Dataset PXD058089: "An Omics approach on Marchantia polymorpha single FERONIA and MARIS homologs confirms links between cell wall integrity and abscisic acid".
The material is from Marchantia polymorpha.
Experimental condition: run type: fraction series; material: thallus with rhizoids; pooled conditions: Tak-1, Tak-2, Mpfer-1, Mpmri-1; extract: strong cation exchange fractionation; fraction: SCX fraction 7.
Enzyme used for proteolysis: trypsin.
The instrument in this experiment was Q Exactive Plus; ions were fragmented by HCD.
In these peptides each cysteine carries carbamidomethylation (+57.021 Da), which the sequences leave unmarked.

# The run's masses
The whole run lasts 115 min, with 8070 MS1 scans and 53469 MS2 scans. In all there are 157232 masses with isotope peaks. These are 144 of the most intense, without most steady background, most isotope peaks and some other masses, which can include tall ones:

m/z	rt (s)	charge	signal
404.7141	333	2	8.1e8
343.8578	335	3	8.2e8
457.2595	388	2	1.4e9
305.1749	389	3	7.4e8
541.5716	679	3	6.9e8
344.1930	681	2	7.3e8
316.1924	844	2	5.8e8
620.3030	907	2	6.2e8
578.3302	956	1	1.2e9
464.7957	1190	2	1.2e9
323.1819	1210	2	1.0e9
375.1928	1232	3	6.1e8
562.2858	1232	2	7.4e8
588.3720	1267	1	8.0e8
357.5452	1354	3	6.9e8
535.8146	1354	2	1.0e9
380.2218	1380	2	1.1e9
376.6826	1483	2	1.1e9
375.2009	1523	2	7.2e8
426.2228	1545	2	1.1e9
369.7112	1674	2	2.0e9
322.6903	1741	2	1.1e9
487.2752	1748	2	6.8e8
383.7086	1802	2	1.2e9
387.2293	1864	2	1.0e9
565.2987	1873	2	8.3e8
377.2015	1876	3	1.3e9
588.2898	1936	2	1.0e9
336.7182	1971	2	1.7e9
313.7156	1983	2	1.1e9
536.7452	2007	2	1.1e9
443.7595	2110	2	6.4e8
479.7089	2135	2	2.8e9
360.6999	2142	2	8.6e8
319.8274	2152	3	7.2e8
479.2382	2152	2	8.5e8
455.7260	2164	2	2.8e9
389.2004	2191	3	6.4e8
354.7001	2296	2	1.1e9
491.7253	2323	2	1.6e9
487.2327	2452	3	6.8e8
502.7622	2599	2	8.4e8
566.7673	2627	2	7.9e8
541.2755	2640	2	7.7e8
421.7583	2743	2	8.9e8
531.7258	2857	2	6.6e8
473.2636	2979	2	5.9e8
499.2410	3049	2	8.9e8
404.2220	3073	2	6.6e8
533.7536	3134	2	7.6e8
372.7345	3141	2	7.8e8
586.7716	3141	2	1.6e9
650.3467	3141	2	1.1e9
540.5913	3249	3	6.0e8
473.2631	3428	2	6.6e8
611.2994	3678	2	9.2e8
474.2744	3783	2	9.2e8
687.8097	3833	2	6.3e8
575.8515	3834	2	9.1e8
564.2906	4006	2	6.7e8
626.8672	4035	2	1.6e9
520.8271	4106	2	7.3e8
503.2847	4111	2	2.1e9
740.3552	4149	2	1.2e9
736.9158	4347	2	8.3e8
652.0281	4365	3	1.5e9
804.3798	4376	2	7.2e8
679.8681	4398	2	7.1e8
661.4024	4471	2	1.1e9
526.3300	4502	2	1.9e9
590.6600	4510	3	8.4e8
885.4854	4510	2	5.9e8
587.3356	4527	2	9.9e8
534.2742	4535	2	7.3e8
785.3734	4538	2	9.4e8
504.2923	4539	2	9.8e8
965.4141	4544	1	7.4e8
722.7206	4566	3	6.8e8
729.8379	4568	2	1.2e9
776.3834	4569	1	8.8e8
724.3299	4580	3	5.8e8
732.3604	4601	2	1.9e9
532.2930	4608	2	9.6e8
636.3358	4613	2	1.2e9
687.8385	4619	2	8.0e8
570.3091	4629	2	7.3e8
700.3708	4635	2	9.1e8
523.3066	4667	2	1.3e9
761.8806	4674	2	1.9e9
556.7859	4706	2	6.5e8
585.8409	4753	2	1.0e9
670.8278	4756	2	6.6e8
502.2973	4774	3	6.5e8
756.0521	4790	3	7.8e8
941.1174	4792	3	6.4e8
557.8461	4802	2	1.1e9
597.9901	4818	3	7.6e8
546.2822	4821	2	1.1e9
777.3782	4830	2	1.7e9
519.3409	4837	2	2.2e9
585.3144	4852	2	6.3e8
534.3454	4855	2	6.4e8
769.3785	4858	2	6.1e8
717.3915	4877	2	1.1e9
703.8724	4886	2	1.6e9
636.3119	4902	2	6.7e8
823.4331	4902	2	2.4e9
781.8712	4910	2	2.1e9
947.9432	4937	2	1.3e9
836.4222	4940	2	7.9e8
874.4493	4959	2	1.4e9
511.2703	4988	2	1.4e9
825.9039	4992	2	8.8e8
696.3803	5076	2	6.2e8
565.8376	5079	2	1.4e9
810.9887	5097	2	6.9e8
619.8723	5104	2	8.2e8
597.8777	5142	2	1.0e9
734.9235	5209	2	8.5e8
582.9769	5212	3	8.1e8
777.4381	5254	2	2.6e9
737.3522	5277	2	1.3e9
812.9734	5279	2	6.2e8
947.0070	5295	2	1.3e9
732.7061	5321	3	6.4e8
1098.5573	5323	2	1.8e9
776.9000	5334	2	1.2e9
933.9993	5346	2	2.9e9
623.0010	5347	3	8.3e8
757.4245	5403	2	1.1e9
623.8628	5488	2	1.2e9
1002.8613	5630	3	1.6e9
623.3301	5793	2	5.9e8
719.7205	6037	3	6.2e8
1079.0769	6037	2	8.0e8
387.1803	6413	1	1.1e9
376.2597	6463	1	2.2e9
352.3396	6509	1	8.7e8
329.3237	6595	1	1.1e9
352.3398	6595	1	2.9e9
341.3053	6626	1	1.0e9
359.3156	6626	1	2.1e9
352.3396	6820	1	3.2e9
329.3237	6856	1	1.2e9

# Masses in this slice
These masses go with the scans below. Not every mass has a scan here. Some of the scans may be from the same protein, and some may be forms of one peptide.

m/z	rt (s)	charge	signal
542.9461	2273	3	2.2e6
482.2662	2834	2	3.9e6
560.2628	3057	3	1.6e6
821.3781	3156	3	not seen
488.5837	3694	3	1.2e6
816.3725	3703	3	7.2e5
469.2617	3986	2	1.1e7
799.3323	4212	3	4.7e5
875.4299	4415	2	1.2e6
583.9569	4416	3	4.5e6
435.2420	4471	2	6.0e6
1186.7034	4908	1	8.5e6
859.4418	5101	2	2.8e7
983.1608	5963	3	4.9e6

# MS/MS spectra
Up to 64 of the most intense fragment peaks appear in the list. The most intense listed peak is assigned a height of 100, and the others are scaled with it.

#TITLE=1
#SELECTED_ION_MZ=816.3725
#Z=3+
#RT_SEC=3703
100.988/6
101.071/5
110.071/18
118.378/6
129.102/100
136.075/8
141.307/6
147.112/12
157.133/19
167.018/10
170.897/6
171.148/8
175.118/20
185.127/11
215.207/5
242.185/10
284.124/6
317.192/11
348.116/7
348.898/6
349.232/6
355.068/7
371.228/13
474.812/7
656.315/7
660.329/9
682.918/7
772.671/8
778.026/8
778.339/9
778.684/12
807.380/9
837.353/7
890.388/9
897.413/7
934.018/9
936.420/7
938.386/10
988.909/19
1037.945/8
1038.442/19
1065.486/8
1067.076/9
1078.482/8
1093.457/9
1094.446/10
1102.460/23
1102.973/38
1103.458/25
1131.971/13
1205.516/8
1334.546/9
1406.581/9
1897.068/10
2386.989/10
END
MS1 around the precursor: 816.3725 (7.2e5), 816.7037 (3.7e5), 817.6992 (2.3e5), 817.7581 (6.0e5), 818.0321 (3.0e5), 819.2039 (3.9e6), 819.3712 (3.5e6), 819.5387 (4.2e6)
Identified fragments:
m/z 175.118: y1
m/z 317.192: y3
m/z 660.329: y6
m/z 890.388: y8
m/z 1205.516: y11
m/z 938.386: y17++
m/z 988.909: y18++
m/z 1038.442: y19++
m/z 1102.973: y20++
m/z 778.339: y21+++
m/z 242.185: b2
m/z 371.228: b3
m/z 1094.446: y20-NH3++
m/z 110.071: immonium H
Rank 1: IKEVTMN(deam)SHAESLDDDLDDAAR as its M+1 isotope
Estimated confidence: high

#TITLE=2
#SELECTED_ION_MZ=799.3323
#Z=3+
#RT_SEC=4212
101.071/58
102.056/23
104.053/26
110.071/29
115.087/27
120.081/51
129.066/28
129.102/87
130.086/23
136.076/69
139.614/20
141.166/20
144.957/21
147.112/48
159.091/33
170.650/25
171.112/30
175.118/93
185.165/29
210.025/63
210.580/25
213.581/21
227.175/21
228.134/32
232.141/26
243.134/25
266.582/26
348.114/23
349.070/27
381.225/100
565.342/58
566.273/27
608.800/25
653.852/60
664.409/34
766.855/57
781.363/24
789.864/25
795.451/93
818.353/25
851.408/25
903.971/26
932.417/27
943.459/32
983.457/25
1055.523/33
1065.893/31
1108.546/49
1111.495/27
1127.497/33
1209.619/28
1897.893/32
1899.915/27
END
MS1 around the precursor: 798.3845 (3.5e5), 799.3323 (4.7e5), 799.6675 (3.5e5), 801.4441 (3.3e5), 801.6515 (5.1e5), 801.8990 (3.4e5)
Identified fragments: no assignments
Rank 1: no confident match

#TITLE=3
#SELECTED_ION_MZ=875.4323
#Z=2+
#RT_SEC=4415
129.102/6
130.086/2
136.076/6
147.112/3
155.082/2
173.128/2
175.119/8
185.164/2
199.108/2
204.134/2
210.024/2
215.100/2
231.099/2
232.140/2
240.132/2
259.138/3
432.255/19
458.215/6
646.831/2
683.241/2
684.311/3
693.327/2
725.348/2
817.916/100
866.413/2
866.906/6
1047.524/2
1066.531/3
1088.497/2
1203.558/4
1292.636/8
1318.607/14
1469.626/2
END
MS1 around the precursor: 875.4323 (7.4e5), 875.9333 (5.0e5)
Identified fragments:
m/z 175.119: y1
m/z 432.255: y4
m/z 1292.636: y12
m/z 646.831: y12++
m/z 817.916: y14++
m/z 458.215: b3
m/z 684.311: b5
m/z 1203.558: b10
m/z 1318.607: b11
m/z 259.138: y2-NH3
m/z 866.413: precursor-H2O++
m/z 866.906: precursor-NH3++
m/z 215.100: int(VD)
m/z 136.076: immonium Y
Rank 1: DWRPEGVTYVDGVTR
Estimated confidence: high

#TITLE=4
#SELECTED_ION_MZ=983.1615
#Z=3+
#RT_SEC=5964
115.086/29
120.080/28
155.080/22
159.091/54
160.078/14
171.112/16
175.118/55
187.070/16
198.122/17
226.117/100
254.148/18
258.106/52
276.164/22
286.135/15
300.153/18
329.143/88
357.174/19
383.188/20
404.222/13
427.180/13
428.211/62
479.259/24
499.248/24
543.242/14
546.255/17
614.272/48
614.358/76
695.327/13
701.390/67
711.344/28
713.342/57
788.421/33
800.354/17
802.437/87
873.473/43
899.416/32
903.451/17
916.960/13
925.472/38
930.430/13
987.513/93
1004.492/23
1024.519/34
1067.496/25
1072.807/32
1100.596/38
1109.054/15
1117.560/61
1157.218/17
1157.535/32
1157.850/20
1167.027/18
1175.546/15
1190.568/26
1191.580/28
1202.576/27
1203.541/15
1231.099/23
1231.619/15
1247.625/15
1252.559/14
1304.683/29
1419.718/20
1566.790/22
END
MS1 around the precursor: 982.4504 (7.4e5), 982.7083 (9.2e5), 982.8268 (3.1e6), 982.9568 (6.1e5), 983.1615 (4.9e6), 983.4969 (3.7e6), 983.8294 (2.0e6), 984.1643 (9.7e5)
Identified fragments:
m/z 175.118: y1
m/z 276.164: y2
m/z 404.222: y3
m/z 614.358: y5
m/z 701.390: y6
m/z 802.437: y7
m/z 873.473: y8
m/z 987.513: y9
m/z 1100.596: y10
m/z 1304.683: y12
m/z 1419.718: y13
m/z 1566.790: y14
m/z 925.472: y17++
m/z 1024.519: y19++
m/z 1117.560: y20++
m/z 187.070: b2
m/z 258.106: b3
m/z 329.143: b4
m/z 428.211: b5
m/z 499.248: b6
m/z 614.272: b7
m/z 713.342: b8
m/z 899.416: b9
m/z 916.960: y17-NH3++
m/z 1109.054: y20-NH3++
m/z 695.327: b8-H2O
m/z 171.112: int(AV)
m/z 357.174: int(AVAD)
m/z 383.188: int(PTPS)
m/z 546.255: int(PSVFD)
m/z 120.080: immonium F
m/z 159.091: immonium W
Rank 1: DAAAVADVWPTPSVFDGFLNATSPLQTR as its M+1 isotope
Estimated confidence: very high

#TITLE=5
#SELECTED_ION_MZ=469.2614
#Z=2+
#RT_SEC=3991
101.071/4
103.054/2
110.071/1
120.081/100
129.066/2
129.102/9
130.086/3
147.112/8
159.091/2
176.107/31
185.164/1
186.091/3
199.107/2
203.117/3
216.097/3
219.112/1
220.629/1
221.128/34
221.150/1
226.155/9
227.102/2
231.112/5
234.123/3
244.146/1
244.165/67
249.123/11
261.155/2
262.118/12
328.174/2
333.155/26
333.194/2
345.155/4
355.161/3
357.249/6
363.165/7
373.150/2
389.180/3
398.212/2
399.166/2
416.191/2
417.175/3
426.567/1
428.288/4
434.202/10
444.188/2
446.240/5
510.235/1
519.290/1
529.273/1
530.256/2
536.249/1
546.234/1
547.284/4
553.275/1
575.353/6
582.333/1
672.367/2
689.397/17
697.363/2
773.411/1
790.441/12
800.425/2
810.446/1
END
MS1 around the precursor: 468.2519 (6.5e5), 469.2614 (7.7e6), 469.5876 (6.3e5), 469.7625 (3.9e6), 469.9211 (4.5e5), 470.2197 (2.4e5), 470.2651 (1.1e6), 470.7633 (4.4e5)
Identified fragments:
m/z 147.112: y1
m/z 244.165: y2
m/z 357.249: y3
m/z 428.288: y4
m/z 575.353: y5
m/z 689.397: y6
m/z 790.441: y7
m/z 249.123: b2
m/z 363.165: b3
m/z 510.235: b4
m/z 129.102: y1-H2O
m/z 130.086: y1-NH3
m/z 226.155: y2-H2O
m/z 672.367: y6-NH3
m/z 231.112: b2-H2O
m/z 345.155: b3-H2O
m/z 221.128: a2
m/z 216.097: int(TN)
m/z 219.112: int(FA)
m/z 234.123: int(NF-CO)
m/z 262.118: int(NF)
m/z 333.155: int(NFA)
m/z 434.202: int(TNFA)
m/z 446.240: int(NFAI)
m/z 120.081: immonium F
Rank 1: FTNFAIPK
Estimated confidence: very high

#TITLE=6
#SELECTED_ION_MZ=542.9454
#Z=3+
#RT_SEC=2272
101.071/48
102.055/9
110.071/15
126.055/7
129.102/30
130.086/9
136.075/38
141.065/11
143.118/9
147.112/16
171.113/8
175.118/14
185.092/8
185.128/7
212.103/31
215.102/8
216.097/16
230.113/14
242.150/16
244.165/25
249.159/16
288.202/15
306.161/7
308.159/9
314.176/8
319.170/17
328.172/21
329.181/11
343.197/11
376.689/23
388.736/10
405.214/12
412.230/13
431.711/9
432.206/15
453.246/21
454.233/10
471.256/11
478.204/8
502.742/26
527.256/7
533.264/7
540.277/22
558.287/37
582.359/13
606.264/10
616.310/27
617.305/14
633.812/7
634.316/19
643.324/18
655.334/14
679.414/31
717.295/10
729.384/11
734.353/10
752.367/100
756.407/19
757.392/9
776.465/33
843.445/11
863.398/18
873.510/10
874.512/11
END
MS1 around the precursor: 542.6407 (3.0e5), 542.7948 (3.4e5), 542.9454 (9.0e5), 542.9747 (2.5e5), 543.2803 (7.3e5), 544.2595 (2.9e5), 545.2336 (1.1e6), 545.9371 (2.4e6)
Identified fragments:
m/z 147.112: y1
m/z 412.230: y3
m/z 527.256: y4
m/z 752.367: y6
m/z 376.689: y6++
m/z 230.113: b2
m/z 343.197: b3
m/z 471.256: b4
m/z 634.316: b5
m/z 129.102: y1-H2O
m/z 130.086: y1-NH3
m/z 734.353: y6-H2O
m/z 863.398: y7-NH3
m/z 431.711: y7-H2O++
m/z 432.206: y7-NH3++
m/z 633.812: y10-H2O++
m/z 212.103: b2-H2O
m/z 453.246: b4-H2O
m/z 454.233: b4-NH3
m/z 616.310: b5-H2O
m/z 101.071: a1
m/z 242.150: int(IQ)
m/z 405.214: int(IQY)
m/z 478.204: int(PQDH)
m/z 606.264: int(PQDHQ)
m/z 110.071: immonium H
m/z 136.075: immonium Y
Rank 1: QTIQYIQPQDHQK
Estimated confidence: very high

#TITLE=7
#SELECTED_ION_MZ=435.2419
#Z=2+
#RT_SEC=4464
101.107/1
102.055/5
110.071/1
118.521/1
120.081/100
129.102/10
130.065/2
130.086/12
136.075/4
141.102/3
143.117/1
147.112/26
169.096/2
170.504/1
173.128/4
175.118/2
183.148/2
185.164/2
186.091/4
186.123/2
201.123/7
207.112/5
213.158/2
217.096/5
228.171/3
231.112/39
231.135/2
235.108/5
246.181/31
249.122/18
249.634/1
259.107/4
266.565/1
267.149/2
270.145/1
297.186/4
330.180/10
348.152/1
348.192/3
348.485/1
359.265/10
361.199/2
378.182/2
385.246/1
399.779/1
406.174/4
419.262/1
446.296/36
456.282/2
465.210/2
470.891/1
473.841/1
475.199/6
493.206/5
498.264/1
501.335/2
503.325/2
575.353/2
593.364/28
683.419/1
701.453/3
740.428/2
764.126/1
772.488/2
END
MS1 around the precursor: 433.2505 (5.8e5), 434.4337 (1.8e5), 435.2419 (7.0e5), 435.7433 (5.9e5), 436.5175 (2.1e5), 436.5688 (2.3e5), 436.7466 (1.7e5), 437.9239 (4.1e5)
Identified fragments:
m/z 147.112: y1
m/z 246.181: y2
m/z 359.265: y3
m/z 446.296: y4
m/z 593.364: y5
m/z 297.186: y5++
m/z 740.428: y6
m/z 129.102: y1-H2O
m/z 130.086: y1-NH3
m/z 228.171: y2-H2O
m/z 575.353: y5-H2O
m/z 259.107: b2-H2O
m/z 406.174: b3-H2O
m/z 493.206: b4-H2O
m/z 102.055: a1
m/z 249.122: a2
m/z 173.128: int(SI-CO)
m/z 185.164: int(IV-CO)
m/z 201.123: int(SI)
m/z 207.112: int(FS-CO)
m/z 213.158: int(IV)
m/z 217.096: int(FS-H2O)
m/z 235.108: int(FS)
m/z 330.180: int(FSI-H2O)
m/z 348.192: int(FSI)
m/z 101.107: immonium K
m/z 120.081: immonium F
Rank 1: EFFSIVK
Estimated confidence: very high

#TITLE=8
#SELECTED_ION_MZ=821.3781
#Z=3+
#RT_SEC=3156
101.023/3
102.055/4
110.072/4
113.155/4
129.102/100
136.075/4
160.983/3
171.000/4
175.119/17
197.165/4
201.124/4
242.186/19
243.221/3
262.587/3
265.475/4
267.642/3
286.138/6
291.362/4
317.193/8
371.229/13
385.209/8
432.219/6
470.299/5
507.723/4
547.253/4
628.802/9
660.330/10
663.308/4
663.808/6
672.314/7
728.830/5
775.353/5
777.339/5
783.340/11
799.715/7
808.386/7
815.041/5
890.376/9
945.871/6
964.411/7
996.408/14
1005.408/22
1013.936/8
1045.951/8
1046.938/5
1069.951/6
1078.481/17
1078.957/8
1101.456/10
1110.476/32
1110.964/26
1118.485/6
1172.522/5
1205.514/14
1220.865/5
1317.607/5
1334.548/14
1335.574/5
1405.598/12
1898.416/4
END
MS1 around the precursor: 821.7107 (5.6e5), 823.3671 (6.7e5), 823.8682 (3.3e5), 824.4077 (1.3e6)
Identified fragments:
m/z 175.119: y1
m/z 317.193: y3
m/z 432.219: y4
m/z 547.253: y5
m/z 660.330: y6
m/z 775.353: y7
m/z 890.376: y8
m/z 1005.408: y9
m/z 1118.485: y10
m/z 1205.514: y11
m/z 1334.548: y12
m/z 1405.598: y13
m/z 996.408: y18++
m/z 1045.951: y19++
m/z 1110.476: y20++
m/z 242.186: b2
m/z 371.229: b3
m/z 470.299: b4
m/z 628.802: b11++
m/z 672.314: b12++
m/z 1101.456: y10-NH3
m/z 964.411: y18-CH4SO++
m/z 663.308: b12-H2O++
m/z 663.808: b12-NH3++
m/z 815.041: precursor-H2O+++
m/z 201.124: int(VT)
m/z 102.055: immonium E
m/z 110.072: immonium H
Rank 1: IKEVTM(ox)NSHAESLDDDLDDAAR as its M+1 isotope
Estimated confidence: high

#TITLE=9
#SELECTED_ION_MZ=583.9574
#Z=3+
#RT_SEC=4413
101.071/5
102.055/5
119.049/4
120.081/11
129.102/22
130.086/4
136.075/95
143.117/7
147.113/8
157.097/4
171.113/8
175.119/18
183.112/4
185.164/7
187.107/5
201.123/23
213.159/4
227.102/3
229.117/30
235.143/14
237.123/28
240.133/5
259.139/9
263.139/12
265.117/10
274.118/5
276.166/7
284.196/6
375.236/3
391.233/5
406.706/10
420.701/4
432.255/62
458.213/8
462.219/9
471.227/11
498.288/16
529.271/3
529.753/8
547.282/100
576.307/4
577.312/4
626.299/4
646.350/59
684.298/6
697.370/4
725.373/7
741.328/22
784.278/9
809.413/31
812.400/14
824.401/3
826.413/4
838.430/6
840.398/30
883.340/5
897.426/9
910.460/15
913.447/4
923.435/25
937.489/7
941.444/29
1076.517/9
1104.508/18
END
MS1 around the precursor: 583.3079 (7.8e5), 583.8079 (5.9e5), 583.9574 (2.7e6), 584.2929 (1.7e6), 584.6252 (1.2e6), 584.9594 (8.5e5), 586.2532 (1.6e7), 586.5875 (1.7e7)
The same neutral mass as scan 3, in a different charge state and at about the same time. Recurring here: that scan's b3, y1 and y4.
Identified fragments:
m/z 175.119: y1
m/z 276.166: y2
m/z 375.236: y3
m/z 432.255: y4
m/z 547.282: y5
m/z 646.350: y6
m/z 809.413: y7
m/z 910.460: y8
m/z 458.213: b3
m/z 741.328: b6
m/z 840.398: b7
m/z 420.701: b7++
m/z 941.444: b8
m/z 471.227: b8++
m/z 1104.508: b9
m/z 259.139: y2-NH3
m/z 529.271: y5-H2O
m/z 923.435: b8-H2O
m/z 462.219: b8-H2O++
m/z 274.118: a2
m/z 812.400: a7
m/z 913.447: a8
m/z 1076.517: a9
m/z 129.102: int(GV-CO)
m/z 157.097: int(GV)
m/z 183.112: int(VT-H2O)
m/z 201.123: int(VT)
m/z 227.102: int(PE)
m/z 235.143: int(YV-CO)
m/z 237.123: int(TY-CO)
m/z 263.139: int(YV)
m/z 265.117: int(TY)
m/z 102.055: immonium E
m/z 136.075: immonium Y
Rank 1: DWRPEGVTYVDGVTR
Estimated confidence: very high

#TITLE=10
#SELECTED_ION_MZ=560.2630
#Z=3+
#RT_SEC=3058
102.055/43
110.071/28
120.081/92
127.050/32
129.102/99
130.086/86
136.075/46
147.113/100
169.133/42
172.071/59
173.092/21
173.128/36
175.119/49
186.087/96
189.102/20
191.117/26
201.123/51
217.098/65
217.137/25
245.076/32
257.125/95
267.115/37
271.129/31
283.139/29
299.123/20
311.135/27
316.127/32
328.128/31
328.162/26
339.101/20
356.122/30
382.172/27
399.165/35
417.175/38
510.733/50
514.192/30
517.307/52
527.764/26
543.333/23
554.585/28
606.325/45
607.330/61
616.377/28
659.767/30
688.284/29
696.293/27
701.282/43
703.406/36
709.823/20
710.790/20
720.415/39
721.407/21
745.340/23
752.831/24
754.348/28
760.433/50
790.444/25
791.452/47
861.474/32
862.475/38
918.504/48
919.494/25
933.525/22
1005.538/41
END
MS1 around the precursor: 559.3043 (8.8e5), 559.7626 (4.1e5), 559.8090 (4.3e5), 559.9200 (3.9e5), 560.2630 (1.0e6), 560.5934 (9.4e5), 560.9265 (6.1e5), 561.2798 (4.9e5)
Identified fragments: no assignments
Rank 1: unidentified

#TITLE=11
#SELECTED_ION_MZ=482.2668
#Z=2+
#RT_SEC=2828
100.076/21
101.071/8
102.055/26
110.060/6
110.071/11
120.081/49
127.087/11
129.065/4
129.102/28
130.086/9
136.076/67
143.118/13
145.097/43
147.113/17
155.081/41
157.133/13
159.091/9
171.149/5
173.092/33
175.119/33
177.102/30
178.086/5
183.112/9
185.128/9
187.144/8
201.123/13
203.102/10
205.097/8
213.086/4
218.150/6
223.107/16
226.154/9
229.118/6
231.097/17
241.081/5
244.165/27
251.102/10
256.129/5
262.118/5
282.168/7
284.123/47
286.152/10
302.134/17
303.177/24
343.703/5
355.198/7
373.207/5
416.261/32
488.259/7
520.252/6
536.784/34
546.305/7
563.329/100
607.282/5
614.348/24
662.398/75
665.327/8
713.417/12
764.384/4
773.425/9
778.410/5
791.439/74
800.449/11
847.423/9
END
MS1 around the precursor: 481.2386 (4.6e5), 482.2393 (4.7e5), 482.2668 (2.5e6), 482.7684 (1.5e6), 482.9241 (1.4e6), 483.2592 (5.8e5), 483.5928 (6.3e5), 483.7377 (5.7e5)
Identified fragments:
m/z 175.119: y1
m/z 303.177: y2
m/z 416.261: y3
m/z 563.329: y4
m/z 282.168: y4++
m/z 662.398: y5
m/z 791.439: y6
m/z 173.092: b2
m/z 302.134: b3
m/z 286.152: y2-NH3
m/z 546.305: y4-NH3
m/z 773.425: y6-H2O
m/z 155.081: b2-H2O
m/z 284.123: b3-H2O
m/z 145.097: a2
m/z 201.123: int(EV-CO)
m/z 203.102: int(TE-CO)
m/z 213.086: int(TE-H2O)
m/z 229.118: int(EV)
m/z 231.097: int(TE)
m/z 101.071: immonium Q
m/z 102.055: immonium E
m/z 120.081: immonium F
Rank 1: ATEVFLQR
Estimated confidence: very high

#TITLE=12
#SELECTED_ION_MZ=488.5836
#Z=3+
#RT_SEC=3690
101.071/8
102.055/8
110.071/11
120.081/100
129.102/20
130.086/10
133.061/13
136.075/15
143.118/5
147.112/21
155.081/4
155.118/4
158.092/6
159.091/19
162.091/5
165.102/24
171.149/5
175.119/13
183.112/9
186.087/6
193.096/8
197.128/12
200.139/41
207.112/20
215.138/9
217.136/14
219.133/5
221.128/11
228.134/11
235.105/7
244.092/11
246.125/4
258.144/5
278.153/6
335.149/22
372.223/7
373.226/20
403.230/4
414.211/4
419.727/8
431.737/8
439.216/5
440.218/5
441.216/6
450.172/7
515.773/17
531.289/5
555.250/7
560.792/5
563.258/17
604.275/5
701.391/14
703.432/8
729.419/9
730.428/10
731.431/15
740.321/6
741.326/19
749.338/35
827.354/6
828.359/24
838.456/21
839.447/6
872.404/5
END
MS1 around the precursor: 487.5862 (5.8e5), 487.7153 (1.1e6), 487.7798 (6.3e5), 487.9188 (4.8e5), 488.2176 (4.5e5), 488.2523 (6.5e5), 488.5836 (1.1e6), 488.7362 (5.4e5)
Identified fragments:
m/z 147.112: y1
m/z 560.792: y9++
m/z 244.092: b2
m/z 129.102: y1-H2O
m/z 130.086: y1-NH3
m/z 101.071: immonium Q
m/z 110.071: immonium H
m/z 136.075: immonium Y
Rank 1: DQVVNLHYM(ox)LSK as its M+1 isotope
Estimated confidence: low

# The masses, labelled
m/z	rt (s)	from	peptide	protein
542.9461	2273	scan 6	QTIQYIQPQDHQK	RNA cytidine acetyltransferase (A0A2R6X7W2)
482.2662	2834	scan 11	ATEVFLQR	RNA cytidine acetyltransferase (A0A2R6X7W2)
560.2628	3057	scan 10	not assigned	-
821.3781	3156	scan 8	IKEVTM(ox)NSHAESLDDDLDDAAR as its M+1 isotope	RNA cytidine acetyltransferase (A0A2R6X7W2)
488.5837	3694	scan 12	DQVVNLHYM(ox)LSK as its M+1 isotope (only a guess)	RNA cytidine acetyltransferase (A0A2R6X7W2), if the peptide is right
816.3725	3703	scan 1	IKEVTMN(deam)SHAESLDDDLDDAAR as its M+1 isotope	RNA cytidine acetyltransferase (A0A2R6X7W2)
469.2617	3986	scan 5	FTNFAIPK	TBCC domain-containing protein 1 (A0A176VKM6)
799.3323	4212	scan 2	not assigned	-
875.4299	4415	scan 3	DWRPEGVTYVDGVTR	TBCC domain-containing protein 1 (A0A176VKM6)
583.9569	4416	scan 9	DWRPEGVTYVDGVTR	TBCC domain-containing protein 1 (A0A176VKM6)
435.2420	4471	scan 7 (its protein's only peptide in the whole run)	EFFSIVK	Thioredoxin domain-containing protein (A0A176WHW9) (rests on one peptide)
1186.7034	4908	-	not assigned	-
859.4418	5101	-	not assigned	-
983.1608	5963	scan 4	DAAAVADVWPTPSVFDGFLNATSPLQTR as its M+1 isotope	TBCC domain-containing protein 1 (A0A176VKM6)

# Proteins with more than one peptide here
- Scans 1, 6, 8 and 11: 3 peptides of RNA cytidine acetyltransferase (MARPO_0031s0153, A0A2R6X7W2). These scans cover residues 365-377, 516-523 and 929-950 of its 1039 residues. Scan 12 may belong here too.
- Scans 3, 4, 5 and 9: 3 peptides of TBCC domain-containing protein 1 (AXG93_3661s1320, A0A176VKM6). These scans cover residues 154-181, 340-354 and 528-535 of its 627 residues.